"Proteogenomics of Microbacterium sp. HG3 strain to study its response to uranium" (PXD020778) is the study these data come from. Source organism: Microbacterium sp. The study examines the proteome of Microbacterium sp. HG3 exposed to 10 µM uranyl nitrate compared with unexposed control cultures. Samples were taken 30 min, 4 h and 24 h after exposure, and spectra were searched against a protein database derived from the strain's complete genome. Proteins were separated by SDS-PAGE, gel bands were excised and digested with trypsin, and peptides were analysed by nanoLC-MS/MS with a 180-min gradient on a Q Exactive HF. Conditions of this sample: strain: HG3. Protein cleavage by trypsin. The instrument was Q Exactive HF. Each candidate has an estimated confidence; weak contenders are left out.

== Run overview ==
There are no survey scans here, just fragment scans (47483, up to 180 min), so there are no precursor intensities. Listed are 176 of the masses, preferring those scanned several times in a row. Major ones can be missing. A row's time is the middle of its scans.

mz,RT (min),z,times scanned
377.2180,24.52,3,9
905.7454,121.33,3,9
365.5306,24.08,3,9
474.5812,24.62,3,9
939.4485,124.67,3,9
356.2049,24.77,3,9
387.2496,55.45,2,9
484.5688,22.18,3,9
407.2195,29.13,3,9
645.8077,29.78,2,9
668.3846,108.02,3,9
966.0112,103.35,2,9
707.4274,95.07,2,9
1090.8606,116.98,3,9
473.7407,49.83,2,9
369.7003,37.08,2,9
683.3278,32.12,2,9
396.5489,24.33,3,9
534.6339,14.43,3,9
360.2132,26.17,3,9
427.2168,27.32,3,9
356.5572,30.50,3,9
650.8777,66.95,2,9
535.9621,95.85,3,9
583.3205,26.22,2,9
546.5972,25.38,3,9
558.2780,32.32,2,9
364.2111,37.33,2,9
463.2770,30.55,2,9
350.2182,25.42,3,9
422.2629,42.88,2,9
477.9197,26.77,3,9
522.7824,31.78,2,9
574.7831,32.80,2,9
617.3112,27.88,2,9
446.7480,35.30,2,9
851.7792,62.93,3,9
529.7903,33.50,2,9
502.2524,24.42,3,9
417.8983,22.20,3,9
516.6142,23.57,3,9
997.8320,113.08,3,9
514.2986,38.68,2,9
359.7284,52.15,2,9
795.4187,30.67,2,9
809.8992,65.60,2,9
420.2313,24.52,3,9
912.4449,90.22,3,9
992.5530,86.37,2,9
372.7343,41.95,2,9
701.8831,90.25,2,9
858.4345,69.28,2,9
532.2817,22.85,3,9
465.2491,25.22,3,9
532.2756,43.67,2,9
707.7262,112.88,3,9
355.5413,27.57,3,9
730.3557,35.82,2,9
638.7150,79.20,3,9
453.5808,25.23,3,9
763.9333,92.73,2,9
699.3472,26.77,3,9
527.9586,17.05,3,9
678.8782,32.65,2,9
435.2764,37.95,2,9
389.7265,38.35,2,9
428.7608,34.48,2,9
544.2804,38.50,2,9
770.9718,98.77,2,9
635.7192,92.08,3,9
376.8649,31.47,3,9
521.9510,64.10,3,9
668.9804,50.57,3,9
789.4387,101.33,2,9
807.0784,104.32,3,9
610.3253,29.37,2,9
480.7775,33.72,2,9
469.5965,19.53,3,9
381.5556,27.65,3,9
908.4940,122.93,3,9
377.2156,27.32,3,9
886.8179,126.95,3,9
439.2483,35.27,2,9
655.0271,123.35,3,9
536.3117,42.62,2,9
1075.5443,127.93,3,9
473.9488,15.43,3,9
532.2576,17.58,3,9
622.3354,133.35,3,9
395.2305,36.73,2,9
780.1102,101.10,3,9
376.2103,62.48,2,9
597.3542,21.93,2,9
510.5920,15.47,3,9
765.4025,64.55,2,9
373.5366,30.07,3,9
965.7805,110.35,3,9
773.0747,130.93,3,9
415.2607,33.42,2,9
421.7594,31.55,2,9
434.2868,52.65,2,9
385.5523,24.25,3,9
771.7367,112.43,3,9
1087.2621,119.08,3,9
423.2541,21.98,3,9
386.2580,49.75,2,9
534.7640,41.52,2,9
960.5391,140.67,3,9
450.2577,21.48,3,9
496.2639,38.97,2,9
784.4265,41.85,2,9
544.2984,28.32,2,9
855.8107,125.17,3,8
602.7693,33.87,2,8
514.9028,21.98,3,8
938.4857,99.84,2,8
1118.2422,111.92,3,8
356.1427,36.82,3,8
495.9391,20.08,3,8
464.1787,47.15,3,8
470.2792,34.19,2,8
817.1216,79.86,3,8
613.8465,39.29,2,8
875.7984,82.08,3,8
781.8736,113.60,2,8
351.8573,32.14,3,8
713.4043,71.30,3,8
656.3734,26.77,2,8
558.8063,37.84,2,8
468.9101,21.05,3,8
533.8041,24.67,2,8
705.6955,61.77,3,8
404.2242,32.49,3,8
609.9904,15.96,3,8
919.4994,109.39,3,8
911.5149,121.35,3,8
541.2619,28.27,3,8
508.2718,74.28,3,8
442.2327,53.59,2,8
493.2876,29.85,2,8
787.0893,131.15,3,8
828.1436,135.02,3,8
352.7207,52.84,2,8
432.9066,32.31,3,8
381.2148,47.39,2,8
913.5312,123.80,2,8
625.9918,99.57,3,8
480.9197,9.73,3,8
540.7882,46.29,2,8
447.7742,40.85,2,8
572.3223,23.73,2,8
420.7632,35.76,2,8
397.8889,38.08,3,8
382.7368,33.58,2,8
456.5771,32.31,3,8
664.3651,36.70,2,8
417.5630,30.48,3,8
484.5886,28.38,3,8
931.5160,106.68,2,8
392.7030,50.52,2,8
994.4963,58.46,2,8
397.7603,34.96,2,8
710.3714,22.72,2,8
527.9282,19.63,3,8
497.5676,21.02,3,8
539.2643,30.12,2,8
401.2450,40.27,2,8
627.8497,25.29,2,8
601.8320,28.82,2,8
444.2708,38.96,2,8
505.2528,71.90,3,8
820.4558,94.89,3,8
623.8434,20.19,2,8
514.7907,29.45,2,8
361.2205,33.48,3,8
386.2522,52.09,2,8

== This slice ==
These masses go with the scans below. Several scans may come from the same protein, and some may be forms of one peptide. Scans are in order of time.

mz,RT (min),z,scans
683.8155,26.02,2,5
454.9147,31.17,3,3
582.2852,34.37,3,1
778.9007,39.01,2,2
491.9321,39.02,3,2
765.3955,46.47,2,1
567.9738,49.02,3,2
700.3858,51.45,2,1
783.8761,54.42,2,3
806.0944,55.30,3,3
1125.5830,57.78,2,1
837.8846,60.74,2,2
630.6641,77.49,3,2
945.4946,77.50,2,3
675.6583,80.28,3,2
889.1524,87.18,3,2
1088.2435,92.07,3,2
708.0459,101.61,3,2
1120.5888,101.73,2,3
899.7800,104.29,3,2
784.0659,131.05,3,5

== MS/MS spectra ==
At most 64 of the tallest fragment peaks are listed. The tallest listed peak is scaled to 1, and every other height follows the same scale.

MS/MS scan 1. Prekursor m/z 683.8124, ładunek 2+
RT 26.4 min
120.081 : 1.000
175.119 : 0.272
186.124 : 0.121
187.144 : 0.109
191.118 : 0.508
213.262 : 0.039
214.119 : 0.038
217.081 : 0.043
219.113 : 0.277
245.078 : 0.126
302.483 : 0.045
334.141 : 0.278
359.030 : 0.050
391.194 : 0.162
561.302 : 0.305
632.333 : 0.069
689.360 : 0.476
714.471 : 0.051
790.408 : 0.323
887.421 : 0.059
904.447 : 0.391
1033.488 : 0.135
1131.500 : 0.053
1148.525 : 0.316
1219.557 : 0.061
Ranking: {"FADENTGAGLSER": "almost certain, 99%"}
Peak assignments: 175.12 -> y1+ +R, 391.19 -> y3+ +SE, 561.30 -> y5+ +GL, 632.33 -> y6+ +A, 689.36 -> y7+ +G, 790.41 -> y8+ +T, 904.45 -> y9+ +N, 1033.49 -> y10+ +E, 1148.53 -> y11+ +D, 1219.56 -> y12+ +A, 219.11 -> b2+ +FA, 334.14 -> b3+ +D, 887.42 -> y9-NH3+, 1131.50 -> y11-NH3+, 191.12 -> a2+, 217.08 -> int(SE), 245.08 -> int(DE), 120.08 -> Imm-F

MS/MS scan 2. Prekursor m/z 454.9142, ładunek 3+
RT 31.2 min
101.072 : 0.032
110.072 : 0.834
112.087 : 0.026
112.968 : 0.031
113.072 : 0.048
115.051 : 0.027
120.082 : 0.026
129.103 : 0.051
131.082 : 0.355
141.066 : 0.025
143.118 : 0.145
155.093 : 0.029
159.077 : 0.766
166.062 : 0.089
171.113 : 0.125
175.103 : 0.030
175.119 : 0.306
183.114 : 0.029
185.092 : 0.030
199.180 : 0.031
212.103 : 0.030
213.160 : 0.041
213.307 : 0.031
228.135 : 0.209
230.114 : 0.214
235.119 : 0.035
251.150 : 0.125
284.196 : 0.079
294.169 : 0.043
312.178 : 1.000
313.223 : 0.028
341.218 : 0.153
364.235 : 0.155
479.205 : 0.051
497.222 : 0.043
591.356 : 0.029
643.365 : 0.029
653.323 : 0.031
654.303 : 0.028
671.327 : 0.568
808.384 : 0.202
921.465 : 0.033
Ranking: {"TGAVLIHPFDHR": "almost certain, 99%"}
From: Threonine ammonia-lyase (ilvA, A0ACD4B3C6, Microbacterium maritypicum)
Peak assignments: 175.12 -> y1+ +R, 312.18 -> y2+ +H, 671.33 -> y5+ +PFD, 808.38 -> y6+ +H, 921.47 -> y7+ +I, 159.08 -> b2+ +TG, 230.11 -> b3+ +A, 294.17 -> y2-H2O+, 654.30 -> y5-NH3+, 141.07 -> b2-H2O+, 212.10 -> b3-H2O+, 131.08 -> a2+, 143.12 -> int(AV-CO), 171.11 -> int(AV), 213.16 -> int(VL), 228.14 -> int(GAV), 235.12 -> int(HP), 251.15 -> int(IH), 284.20 -> int(AVL), 341.22 -> int(GAVL), 364.24 -> int(LIH), 110.07 -> Imm-H, 112.09 -> Imm-R-NH3, 120.08 -> Imm-F

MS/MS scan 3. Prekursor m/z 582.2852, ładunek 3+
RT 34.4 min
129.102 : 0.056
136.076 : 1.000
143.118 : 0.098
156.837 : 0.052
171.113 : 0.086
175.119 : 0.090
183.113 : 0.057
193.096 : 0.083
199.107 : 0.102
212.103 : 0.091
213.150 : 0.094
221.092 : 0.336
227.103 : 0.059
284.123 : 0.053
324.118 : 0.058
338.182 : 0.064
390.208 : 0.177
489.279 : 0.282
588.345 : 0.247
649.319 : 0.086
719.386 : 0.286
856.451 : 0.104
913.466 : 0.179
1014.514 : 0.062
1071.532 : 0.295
Ranking: {"YGINPEGTGHMVVSQR": "more likely than not, 80%", "YGLNPEGTGHMVVSQR": "less likely, 20%"}
Mass alone cannot separate the I and L versions.
From: NAD-dependent succinate-semialdehyde dehydrogenase (NMQ05_14295, A0ACD4B3R4, Microbacterium maritypicum)
Peak assignments for the leading candidate: 175.12 -> y1+ +R, 390.21 -> y3+ +SQ, 489.28 -> y4+ +V, 588.35 -> y5+ +V, 719.39 -> y6+ +M, 856.45 -> y7+ +H, 913.47 -> y8+ +G, 1014.51 -> y9+ +T, 1071.53 -> y10+ +G, 649.32 -> y12++ +PE, 221.09 -> b2+ +YG, 193.10 -> a2+, 143.12 -> int(GI-CO), 171.11 -> int(GI), 199.11 -> int(PE-CO), 212.10 -> int(NP), 227.10 -> int(PE), 284.12 -> int(PEG), 136.08 -> Imm-Y

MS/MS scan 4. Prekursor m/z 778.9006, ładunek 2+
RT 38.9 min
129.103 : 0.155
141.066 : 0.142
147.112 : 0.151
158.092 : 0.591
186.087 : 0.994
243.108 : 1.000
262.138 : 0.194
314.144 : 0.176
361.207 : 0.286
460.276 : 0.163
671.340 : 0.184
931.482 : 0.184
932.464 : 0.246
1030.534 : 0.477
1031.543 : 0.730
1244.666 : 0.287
Ranking: {"NAGANVVDQEVVVDK": "almost certain, 99%"}
Peak assignments: 147.11 -> y1+ +K, 262.14 -> y2+ +D, 361.21 -> y3+ +V, 460.28 -> y4+ +V, 931.48 -> y8+, 1030.53 -> y9+ +V, 186.09 -> b2+ +NA, 243.11 -> b3+ +G, 314.14 -> b4+ +A, 129.10 -> y1-H2O+, 158.09 -> a2+

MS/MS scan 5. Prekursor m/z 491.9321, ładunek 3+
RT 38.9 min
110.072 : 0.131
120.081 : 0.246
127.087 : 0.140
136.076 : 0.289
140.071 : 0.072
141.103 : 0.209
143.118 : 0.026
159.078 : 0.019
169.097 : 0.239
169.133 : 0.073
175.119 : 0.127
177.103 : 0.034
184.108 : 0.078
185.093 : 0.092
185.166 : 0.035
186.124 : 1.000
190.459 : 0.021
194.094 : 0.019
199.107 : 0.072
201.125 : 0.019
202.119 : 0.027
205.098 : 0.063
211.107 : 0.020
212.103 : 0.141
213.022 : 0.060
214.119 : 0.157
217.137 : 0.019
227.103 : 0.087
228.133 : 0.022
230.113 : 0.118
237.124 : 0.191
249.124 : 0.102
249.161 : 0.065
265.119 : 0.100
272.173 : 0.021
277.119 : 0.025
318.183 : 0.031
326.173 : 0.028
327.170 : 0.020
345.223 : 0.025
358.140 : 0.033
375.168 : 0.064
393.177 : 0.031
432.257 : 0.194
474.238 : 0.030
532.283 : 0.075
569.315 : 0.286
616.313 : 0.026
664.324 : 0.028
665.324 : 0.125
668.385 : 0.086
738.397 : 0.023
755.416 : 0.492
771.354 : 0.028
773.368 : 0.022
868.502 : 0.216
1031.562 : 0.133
Ranking: {"NVQTYISVHSGLR": "almost certain, 99%"}
Peak assignments: 175.12 -> y1+ +R, 345.22 -> y3+ +GL, 432.26 -> y4+ +S, 569.32 -> y5+ +H, 668.39 -> y6+ +V, 755.42 -> y7+ +S, 868.50 -> y8+ +I, 1031.56 -> y9+ +Y, 214.12 -> b2+ +NV, 738.40 -> y7-NH3+, 186.12 -> a2+, 201.13 -> int(IS), 202.12 -> int(QT-CO), 212.10 -> int(QT-H2O), 228.13 -> int(VQ), 230.11 -> int(QT), 237.12 -> int(TY-CO), 265.12 -> int(TY), 375.17 -> int(QTY-H2O), 393.18 -> int(QTY), 110.07 -> Imm-H, 136.08 -> Imm-Y

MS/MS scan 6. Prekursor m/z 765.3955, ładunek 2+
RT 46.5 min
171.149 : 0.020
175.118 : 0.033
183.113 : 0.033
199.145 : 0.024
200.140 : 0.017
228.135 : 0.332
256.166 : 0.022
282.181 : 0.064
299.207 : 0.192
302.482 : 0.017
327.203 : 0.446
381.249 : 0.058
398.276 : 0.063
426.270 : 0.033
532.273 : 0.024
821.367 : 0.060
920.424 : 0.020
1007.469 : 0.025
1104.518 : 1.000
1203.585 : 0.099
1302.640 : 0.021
Ranking: {"AGVVVPSVSSDEEVR": "almost certain, 99%"}
Peak assignments: 175.12 -> y1+ +R, 532.27 -> y4+ +EEV, 821.37 -> y7+ +SSD, 920.42 -> y8+ +V, 1007.47 -> y9+ +S, 1104.52 -> y10+ +P, 1203.59 -> y11+ +V, 1302.64 -> y12+ +V, 228.14 -> b3+ +AGV, 327.20 -> b4+ +V, 426.27 -> b5+ +V, 200.14 -> a3+, 299.21 -> a4+, 398.28 -> a5+, 171.15 -> int(VV-CO), 199.15 -> int(VV), 256.17 -> int(GVV)

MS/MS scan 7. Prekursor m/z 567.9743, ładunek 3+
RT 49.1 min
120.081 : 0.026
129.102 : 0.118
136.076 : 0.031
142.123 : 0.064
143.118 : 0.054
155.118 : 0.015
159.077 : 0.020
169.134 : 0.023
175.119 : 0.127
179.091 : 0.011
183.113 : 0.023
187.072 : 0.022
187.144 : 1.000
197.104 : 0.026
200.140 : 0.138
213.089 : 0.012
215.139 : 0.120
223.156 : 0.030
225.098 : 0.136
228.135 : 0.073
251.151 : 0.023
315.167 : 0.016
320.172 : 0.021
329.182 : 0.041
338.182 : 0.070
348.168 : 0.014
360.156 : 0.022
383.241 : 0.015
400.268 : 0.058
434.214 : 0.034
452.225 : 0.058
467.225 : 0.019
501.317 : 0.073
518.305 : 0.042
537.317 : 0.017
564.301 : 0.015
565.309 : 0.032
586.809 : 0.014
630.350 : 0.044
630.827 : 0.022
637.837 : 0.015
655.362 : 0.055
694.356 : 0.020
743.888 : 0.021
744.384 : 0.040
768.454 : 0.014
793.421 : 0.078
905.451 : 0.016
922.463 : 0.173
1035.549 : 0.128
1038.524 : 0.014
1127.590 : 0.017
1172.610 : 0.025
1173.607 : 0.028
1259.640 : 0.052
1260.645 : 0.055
Ranking: {"DAIKFPDFIHSQKR": "highly likely, 90%"}
Peak assignments: 175.12 -> y1+ +R, 518.31 -> y4+ +SQK, 655.36 -> y5+ +H, 768.45 -> y6+ +I, 1127.59 -> y9+ +PDF, 564.30 -> y9++, 637.84 -> y10++ +F, 187.07 -> b2+ +DA, 159.08 -> a2+, 120.08 -> Imm-F

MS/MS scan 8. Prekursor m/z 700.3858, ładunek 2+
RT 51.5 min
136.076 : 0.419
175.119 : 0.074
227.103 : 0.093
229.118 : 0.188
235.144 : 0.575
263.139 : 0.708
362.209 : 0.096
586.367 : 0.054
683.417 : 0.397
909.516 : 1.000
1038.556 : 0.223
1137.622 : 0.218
Ranking: {"YVVEPEPGIVAAR": "almost certain, 99%"}
Peak assignments: 175.12 -> y1+ +R, 586.37 -> y6+, 683.42 -> y7+ +P, 909.52 -> y9+ +PE, 1038.56 -> y10+ +E, 1137.62 -> y11+ +V, 263.14 -> b2+ +YV, 362.21 -> b3+ +V, 235.14 -> a2+, 227.10 -> int(EP), 229.12 -> int(VE), 136.08 -> Imm-Y

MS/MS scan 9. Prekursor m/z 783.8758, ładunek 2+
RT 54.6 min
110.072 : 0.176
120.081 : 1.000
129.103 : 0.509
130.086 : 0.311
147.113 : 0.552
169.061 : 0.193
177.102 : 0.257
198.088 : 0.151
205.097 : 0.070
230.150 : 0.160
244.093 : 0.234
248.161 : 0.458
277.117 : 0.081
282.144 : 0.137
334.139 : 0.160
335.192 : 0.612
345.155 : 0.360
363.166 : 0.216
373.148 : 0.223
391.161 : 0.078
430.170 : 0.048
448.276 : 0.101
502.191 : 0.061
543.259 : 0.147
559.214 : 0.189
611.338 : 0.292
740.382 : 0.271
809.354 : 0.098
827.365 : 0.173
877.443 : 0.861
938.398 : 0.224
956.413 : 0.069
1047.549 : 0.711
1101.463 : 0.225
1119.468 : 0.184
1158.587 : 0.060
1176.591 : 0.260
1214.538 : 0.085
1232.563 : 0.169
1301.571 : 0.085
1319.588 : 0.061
Ranking: {"EGGFEGIHEYLSTK": "almost certain, 99%"}
From: NAD-dependent succinate-semialdehyde dehydrogenase (NMQ05_14295, A0ACD4B3R4, Microbacterium maritypicum)
Peak assignments: 147.11 -> y1+ +K, 248.16 -> y2+ +T, 335.19 -> y3+ +S, 448.28 -> y4+ +L, 611.34 -> y5+ +Y, 740.38 -> y6+ +E, 877.44 -> y7+ +H, 1047.55 -> y9+ +GI, 1176.59 -> y10+ +E, 244.09 -> b3+ +EGG, 391.16 -> b4+ +F, 827.37 -> b8+, 956.41 -> b9+ +E, 1119.47 -> b10+ +Y, 1232.56 -> b11+ +L, 1319.59 -> b12+ +S, 129.10 -> y1-H2O+, 130.09 -> y1-NH3+, 230.15 -> y2-H2O+, 1158.59 -> y10-H2O+, 169.06 -> b2-H2O+, 373.15 -> b4-H2O+, 502.19 -> b5-H2O+, 559.21 -> b6-H2O+, 809.35 -> b8-H2O+, 938.40 -> b9-H2O+, 1101.46 -> b10-H2O+, 1214.54 -> b11-H2O+, 1301.57 -> b12-H2O+, 363.17 -> a4+, 177.10 -> int(GF-CO), 205.10 -> int(GF), 277.12 -> int(FE), 334.14 -> int(GFE), 430.17 -> int(HEY), 543.26 -> int(IHEY), 110.07 -> Imm-H, 120.08 -> Imm-F

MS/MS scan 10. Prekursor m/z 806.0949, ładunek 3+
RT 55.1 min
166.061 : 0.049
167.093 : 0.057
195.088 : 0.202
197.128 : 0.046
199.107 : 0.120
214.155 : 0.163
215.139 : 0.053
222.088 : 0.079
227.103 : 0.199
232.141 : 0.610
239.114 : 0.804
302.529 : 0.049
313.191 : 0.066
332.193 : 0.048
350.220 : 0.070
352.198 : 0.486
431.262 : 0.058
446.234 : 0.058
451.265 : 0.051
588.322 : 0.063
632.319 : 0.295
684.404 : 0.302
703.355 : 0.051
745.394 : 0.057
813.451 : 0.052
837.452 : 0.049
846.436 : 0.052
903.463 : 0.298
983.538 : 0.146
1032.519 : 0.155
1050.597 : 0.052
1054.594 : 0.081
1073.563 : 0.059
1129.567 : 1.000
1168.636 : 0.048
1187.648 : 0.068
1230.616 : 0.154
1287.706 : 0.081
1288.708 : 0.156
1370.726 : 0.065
Ranking: {"THLVHDKLELTPEGTIWVDGR": "almost certain, 99%"}
From: Thioredoxin reductase (trxB, A0AAD3X076, Microbacterium maritypicum)
Peak assignments: 232.14 -> y2+ +GR, 446.23 -> y4+ +VD, 632.32 -> y5+ +W, 745.39 -> y6+ +I, 846.44 -> y7+ +T, 903.46 -> y8+ +G, 1032.52 -> y9+ +E, 1129.57 -> y10+ +P, 1230.62 -> y11+ +T, 239.11 -> b2+ +TH, 352.20 -> b3+ +L, 451.27 -> b4+ +V, 588.32 -> b5+ +H, 703.36 -> b6+ +D, 1073.56 -> b9+ +KLE, 1287.71 -> b11+ +LT, 813.45 -> b7-H2O+, 1168.64 -> b10-H2O+, 197.13 -> int(LT-H2O), 199.11 -> int(TP), 215.14 -> int(LT), 227.10 -> int(PE), 350.22 -> int(HLV)
Another precursor seems to contribute: QIAMNAGLEPGVVANK/2 at m/z 806.43, with 332.19 -> y3+, 431.26 -> y4+, 684.40 -> y7+, 1054.59 -> y11+

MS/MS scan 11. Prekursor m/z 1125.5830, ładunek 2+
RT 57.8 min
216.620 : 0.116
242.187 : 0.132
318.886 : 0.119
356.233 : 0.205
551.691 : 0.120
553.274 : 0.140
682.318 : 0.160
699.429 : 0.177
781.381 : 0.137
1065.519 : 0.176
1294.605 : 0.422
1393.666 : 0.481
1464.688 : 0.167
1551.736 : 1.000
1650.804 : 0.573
Ranking: {"LKNLMVSAVNDGQVVEGGYTR": "almost certain, 99%"}
Peak assignments: 553.27 -> y5+, 682.32 -> y6+ +E, 781.38 -> y7+ +V, 1065.52 -> y10+ +GQV, 1294.61 -> y12+ +ND, 1393.67 -> y13+ +V, 1464.69 -> y14+ +A, 1551.74 -> y15+ +S, 1650.80 -> y16+ +V, 242.19 -> b2+ +LK, 356.23 -> b3+ +N, 699.43 -> b6+ +LMV

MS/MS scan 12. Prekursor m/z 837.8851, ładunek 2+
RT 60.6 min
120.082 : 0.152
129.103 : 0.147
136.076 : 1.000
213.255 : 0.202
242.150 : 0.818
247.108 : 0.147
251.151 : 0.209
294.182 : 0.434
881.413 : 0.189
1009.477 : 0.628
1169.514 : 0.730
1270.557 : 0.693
Ranking: {"AGLYTC[Carbamidomethyl]GAC[Carbamidomethyl]NAELFK": "highly likely, 90%"}
From: Peptide-methionine (R)-S-oxide reductase MsrB (msrB, A0ACD4B375, Microbacterium maritypicum)
Peak assignments: 294.18 -> y2+ +FK, 881.41 -> y7+, 1009.48 -> y9+ +GA, 1169.51 -> y10+ +C[Carbamidomethyl], 1270.56 -> y11+ +T, 242.15 -> b3+ +AGL, 129.10 -> y1-H2O+, 120.08 -> Imm-F, 136.08 -> Imm-Y

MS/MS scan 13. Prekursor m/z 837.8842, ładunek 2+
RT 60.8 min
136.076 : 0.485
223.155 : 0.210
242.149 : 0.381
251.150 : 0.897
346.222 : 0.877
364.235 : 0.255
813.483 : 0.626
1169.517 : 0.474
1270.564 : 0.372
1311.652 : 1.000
Same precursor as scan 12 and at about the same time. The peaks in common include that scan's b3+, y10+ and y11+.
Ranking: {"AGLYTC[Carbamidomethyl]GAC[Carbamidomethyl]NAELFK": "about even, 60%", "other": "about even, 40%"}
From: Peptide-methionine (R)-S-oxide reductase MsrB (msrB, A0ACD4B375, Microbacterium maritypicum), if the peptide is right
Peak assignments: 1169.52 -> y10+, 1270.56 -> y11+ +T, 242.15 -> b3+ +AGL, 136.08 -> Imm-Y

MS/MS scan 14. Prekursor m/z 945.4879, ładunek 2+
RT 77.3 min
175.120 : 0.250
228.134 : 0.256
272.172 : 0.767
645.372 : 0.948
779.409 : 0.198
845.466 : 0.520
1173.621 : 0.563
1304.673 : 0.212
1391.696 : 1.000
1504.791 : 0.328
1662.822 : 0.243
Ranking: {"VQSAISMTQVAEPYIPR": "highly likely, 90%"}
From: UMP kinase (pyrH, A0ACD4B1L8, Microbacterium maritypicum)
Peak assignments: 175.12 -> y1+ +R, 272.17 -> y2+ +P, 645.37 -> y5+ +PYI, 845.47 -> y7+ +AE, 1173.62 -> y10+ +TQV, 1304.67 -> y11+ +M, 1391.70 -> y12+ +S, 1504.79 -> y13+ +I, 1662.82 -> y15+ +SA, 228.13 -> b2+ +VQ, 779.41 -> y14-H2O++

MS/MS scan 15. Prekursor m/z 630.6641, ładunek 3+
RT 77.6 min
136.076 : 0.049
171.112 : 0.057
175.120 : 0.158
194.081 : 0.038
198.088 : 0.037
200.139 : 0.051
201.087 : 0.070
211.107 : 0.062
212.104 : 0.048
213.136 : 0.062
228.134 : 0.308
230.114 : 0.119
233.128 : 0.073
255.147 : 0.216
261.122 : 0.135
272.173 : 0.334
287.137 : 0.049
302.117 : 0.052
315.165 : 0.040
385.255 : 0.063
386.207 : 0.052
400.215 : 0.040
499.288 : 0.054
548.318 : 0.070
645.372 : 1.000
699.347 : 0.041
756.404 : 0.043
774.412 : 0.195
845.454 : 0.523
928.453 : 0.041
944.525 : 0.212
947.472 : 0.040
Same neutral mass as scan 14, in a different charge state and at about the same time. Recurring here: that scan's b2+, y1+, y2+, y5+ and y7+.
Ranking: {"VQSAISMTQVAEPYIPR": "almost certain, 99%"}
From: UMP kinase (pyrH, A0ACD4B1L8, Microbacterium maritypicum)
Peak assignments: 175.12 -> y1+ +R, 272.17 -> y2+ +P, 385.26 -> y3+ +I, 548.32 -> y4+ +Y, 645.37 -> y5+ +P, 774.41 -> y6+ +E, 845.45 -> y7+ +A, 944.53 -> y8+ +V, 228.13 -> b2+ +VQ, 315.17 -> b3+ +S, 386.21 -> b4+ +A, 499.29 -> b5+ +I, 255.15 -> y2-NH3+, 756.40 -> y6-H2O+, 211.11 -> b2-NH3+, 699.35 -> b7-H2O+, 928.45 -> b9-H2O+, 200.14 -> a2+, 171.11 -> int(VA), 201.09 -> int(AE), 212.10 -> int(TQ-H2O), 230.11 -> int(TQ), 233.13 -> int(PY-CO), 261.12 -> int(PY), 287.14 -> int(QSA), 136.08 -> Imm-Y

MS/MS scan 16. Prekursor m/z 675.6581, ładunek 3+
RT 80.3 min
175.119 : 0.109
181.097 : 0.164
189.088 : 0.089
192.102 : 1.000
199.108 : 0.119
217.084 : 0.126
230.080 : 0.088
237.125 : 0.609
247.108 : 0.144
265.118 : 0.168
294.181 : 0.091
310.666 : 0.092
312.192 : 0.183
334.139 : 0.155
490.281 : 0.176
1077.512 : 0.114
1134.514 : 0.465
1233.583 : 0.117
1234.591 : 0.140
Ranking: {"YTSEPTIVGGHMFDLMAR": "highly likely, 90%"}
Peak assignments: 175.12 -> y1+ +R, 490.28 -> y4+ +LMA, 1077.51 -> y9+, 1134.51 -> y10+ +G, 1233.58 -> y11+ +V, 265.12 -> b2+ +YT, 247.11 -> b2-H2O+, 334.14 -> b3-H2O+, 237.13 -> a2+, 181.10 -> int(PT-H2O), 189.09 -> int(TS), 199.11 -> int(PT), 217.08 -> int(SE), 294.18 -> int(PTI-H2O), 312.19 -> int(PTI), 1234.59 -> y11+ iso1

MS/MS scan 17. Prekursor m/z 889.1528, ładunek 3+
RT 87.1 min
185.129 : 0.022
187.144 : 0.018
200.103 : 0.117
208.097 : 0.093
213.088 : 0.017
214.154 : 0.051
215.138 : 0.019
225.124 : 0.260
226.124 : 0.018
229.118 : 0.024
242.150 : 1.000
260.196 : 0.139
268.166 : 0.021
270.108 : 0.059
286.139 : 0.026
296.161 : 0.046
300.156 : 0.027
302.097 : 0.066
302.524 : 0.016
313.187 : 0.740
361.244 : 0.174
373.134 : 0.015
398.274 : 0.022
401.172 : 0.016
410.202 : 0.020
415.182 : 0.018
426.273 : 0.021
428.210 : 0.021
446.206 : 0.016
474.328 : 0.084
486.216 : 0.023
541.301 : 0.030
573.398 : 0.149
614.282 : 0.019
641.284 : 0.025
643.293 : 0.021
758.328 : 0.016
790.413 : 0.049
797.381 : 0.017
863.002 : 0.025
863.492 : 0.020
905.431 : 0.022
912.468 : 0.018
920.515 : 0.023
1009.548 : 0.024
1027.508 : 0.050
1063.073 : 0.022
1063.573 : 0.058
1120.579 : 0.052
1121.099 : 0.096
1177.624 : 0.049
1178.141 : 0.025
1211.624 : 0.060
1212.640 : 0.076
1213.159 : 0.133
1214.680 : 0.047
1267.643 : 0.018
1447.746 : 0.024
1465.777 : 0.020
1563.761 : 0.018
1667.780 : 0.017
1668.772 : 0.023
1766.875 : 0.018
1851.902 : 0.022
Ranking: {"IQALDGEVDLEIRPGVQSGDVLTIK": "highly likely, 90%"}
Peak assignments: 260.20 -> y2+ +IK, 361.24 -> y3+ +T, 474.33 -> y4+ +L, 573.40 -> y5+ +V, 863.00 -> y16++, 920.52 -> y17++ +D, 1063.07 -> y20++ +GEV, 1120.58 -> y21++ +D, 1212.64 -> y23++ +AL, 242.15 -> b2+ +IQ, 313.19 -> b3+ +A, 426.27 -> b4+ +L, 541.30 -> b5+ +D, 225.12 -> b2-NH3+, 296.16 -> b3-NH3+, 214.15 -> a2+, 398.27 -> a4+, 185.13 -> int(AL), 187.14 -> int(LT-CO), 200.10 -> int(QA), 215.14 -> int(LT), 229.12 -> int(LD), 286.14 -> int(LDG), 300.16 -> int(ALD), 302.10 -> int(DGE), 415.18 -> int(LDGE)

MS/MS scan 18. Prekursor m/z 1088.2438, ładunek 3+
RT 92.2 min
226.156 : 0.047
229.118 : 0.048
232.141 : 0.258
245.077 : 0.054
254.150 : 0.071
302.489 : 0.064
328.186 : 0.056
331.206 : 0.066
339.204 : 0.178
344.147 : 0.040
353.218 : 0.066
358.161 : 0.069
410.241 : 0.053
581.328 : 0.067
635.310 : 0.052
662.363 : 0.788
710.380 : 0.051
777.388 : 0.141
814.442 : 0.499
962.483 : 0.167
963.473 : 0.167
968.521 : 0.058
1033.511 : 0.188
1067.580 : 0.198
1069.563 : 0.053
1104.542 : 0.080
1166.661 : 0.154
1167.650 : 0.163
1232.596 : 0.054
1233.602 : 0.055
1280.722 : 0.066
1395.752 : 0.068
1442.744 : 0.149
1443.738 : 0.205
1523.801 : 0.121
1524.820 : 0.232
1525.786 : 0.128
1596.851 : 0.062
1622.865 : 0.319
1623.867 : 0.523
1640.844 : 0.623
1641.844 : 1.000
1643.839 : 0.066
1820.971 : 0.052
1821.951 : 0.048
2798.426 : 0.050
Ranking: {"AREVLSSAPGVVLDEVPTPLQAAGQDPSFVGR": "highly likely, 90%"}
Peak assignments: 232.14 -> y2+ +GR, 331.21 -> y3+ +V, 662.36 -> y6+ +PSF, 777.39 -> y7+ +D, 962.48 -> y9+ +GQ, 1033.51 -> y10+ +A, 1104.54 -> y11+ +A, 1232.60 -> y12+ +Q, 1442.74 -> y14+ +PL, 1640.84 -> y16+ +PT, 814.44 -> b8+, 968.52 -> b10+ +PG, 1067.58 -> b11+ +V, 1166.66 -> b12+ +V, 1523.80 -> b15+ +LDE, 1622.87 -> b16+ +V, 1820.97 -> b18+ +PT, 1525.79 -> y15-H2O+, 229.12 -> int(EV), 245.08 -> int(DE), 254.15 -> int(PGV), 328.19 -> int(VLD), 339.20 -> int(PLQ), 344.15 -> int(DEV), 353.22 -> int(PGVV), 358.16 -> int(LDE), 410.24 -> int(PLQA), 581.33 -> int(PGVVLD), 1233.60 -> y12+ iso1, 1443.74 -> y14+ iso1, 1623.87 -> b16+ iso1, 1641.84 -> y16+ iso1

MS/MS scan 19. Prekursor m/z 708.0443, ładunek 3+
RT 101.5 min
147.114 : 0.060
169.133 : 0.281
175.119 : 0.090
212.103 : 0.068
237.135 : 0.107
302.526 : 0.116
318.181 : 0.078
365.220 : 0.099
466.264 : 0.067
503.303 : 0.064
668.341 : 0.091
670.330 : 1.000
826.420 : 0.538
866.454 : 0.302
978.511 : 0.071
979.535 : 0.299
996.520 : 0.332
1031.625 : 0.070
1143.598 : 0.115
Ranking: {"VHGVYNPVLFGLGTAMTFAK": "almost certain, 99%"}
Peak assignments: 147.11 -> y1+ +K, 365.22 -> y3+ +FA, 466.26 -> y4+ +T, 668.34 -> y6+ +AM, 826.42 -> y8+ +GT, 996.52 -> y10+ +GL, 1143.60 -> y11+ +F, 237.14 -> b2+ +VH, 670.33 -> b6+, 866.45 -> b8+ +PV, 979.54 -> b9+ +L, 978.51 -> y10-H2O+, 212.10 -> int(NP), 318.18 -> int(LFG)

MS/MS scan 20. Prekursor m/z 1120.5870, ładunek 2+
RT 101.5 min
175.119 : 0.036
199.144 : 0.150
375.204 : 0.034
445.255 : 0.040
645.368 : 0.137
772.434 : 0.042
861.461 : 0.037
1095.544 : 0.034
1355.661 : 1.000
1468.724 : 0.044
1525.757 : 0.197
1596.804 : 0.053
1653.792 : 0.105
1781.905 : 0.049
Ranking: {"VVIFGAGAGLPYFSTDTVAAQR": "almost certain, 99%"}
From: UMP kinase (pyrH, A0ACD4B1L8, Microbacterium maritypicum)
Peak assignments: 175.12 -> y1+ +R, 445.26 -> y4+ +AAQ, 645.37 -> y6+ +TV, 1095.54 -> y10+, 1355.66 -> y12+ +PY, 1525.76 -> y14+ +GL, 1596.80 -> y15+ +A, 199.14 -> b2+ +VV, 772.43 -> b9+

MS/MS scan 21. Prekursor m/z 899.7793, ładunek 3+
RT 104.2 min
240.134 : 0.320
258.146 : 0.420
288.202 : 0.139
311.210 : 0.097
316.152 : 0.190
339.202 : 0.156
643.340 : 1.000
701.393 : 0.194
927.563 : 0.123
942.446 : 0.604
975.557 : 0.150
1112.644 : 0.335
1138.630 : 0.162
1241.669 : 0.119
Ranking: {"GVTVDVDALEDVASRLDPSDPEELR": "about even, 60%", "other": "about even, 40%"}
Peak assignments: 288.20 -> y2+ +LR, 643.34 -> y5+ +PEE, 942.45 -> y8+ +PSD, 258.15 -> b3+ +GVT, 240.13 -> b3-H2O+, 339.20 -> b4-H2O+, 316.15 -> int(TVD)

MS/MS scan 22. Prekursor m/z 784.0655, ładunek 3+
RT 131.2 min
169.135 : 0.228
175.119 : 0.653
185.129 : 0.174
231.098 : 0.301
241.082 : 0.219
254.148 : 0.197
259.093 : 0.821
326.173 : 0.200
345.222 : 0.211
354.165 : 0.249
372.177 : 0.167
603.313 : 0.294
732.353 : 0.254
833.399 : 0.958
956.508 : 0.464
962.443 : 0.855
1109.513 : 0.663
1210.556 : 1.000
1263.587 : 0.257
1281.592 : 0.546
Ranking: {"EEIFGPVLAIATFETEEEAVR": "almost certain, 99%"}
From: NAD-dependent succinate-semialdehyde dehydrogenase (NMQ05_14295, A0ACD4B3R4, Microbacterium maritypicum)
Peak assignments: 175.12 -> y1+ +R, 345.22 -> y3+ +AV, 603.31 -> y5+ +EE, 732.35 -> y6+ +E, 833.40 -> y7+ +T, 962.44 -> y8+ +E, 1109.51 -> y9+ +F, 1210.56 -> y10+ +T, 1281.59 -> y11+ +A, 259.09 -> b2+ +EE, 372.18 -> b3+ +I, 956.51 -> b9+, 1263.59 -> y11-H2O+, 241.08 -> b2-H2O+, 354.17 -> b3-H2O+, 231.10 -> a2+, 185.13 -> int(LA), 254.15 -> int(GPV)

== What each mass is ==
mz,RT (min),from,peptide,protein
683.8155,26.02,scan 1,FADENTGAGLSER,-
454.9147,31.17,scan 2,TGAVLIHPFDHR,ilvA
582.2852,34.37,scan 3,YGINPEGTGHMVVSQR (I or L uncertain),NAD-dependent succinate-semialdehyde dehydrogenase (A0ACD4B3R4)
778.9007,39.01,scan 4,NAGANVVDQEVVVDK,-
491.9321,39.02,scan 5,NVQTYISVHSGLR,-
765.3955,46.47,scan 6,AGVVVPSVSSDEEVR,-
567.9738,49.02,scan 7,DAIKFPDFIHSQKR,-
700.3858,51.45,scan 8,YVVEPEPGIVAAR,-
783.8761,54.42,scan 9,EGGFEGIHEYLSTK,NAD-dependent succinate-semialdehyde dehydrogenase (A0ACD4B3R4)
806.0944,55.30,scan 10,THLVHDKLELTPEGTIWVDGR,trxB
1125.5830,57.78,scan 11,LKNLMVSAVNDGQVVEGGYTR,-
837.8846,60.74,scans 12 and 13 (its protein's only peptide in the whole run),AGLYTC[Carbamidomethyl]GAC[Carbamidomethyl]NAELFK,msrB (rests on one peptide)
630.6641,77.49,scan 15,VQSAISMTQVAEPYIPR,pyrH
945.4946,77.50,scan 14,VQSAISMTQVAEPYIPR,pyrH
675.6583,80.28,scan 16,YTSEPTIVGGHMFDLMAR,-
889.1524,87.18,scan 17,IQALDGEVDLEIRPGVQSGDVLTIK,-
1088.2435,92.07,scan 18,AREVLSSAPGVVLDEVPTPLQAAGQDPSFVGR,-
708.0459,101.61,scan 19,VHGVYNPVLFGLGTAMTFAK,-
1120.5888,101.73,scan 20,VVIFGAGAGLPYFSTDTVAAQR,pyrH
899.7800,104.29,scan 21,GVTVDVDALEDVASRLDPSDPEELR (uncertain),-
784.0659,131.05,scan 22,EEIFGPVLAIATFETEEEAVR,NAD-dependent succinate-semialdehyde dehydrogenase (A0ACD4B3R4)

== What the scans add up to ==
- Scans 3, 9 and 22: 3 peptides of NAD-dependent succinate-semialdehyde dehydrogenase (NMQ05_14295, A0ACD4B3R4, Microbacterium maritypicum). These scans cover residues 134-149, 390-410 and 468-481 of its 488 residues.
- Scans 14, 15 and 20: 2 peptides of UMP kinase (pyrH, A0ACD4B1L8, Microbacterium maritypicum). These scans cover residues 100-116 and 127-148 of its 238 residues.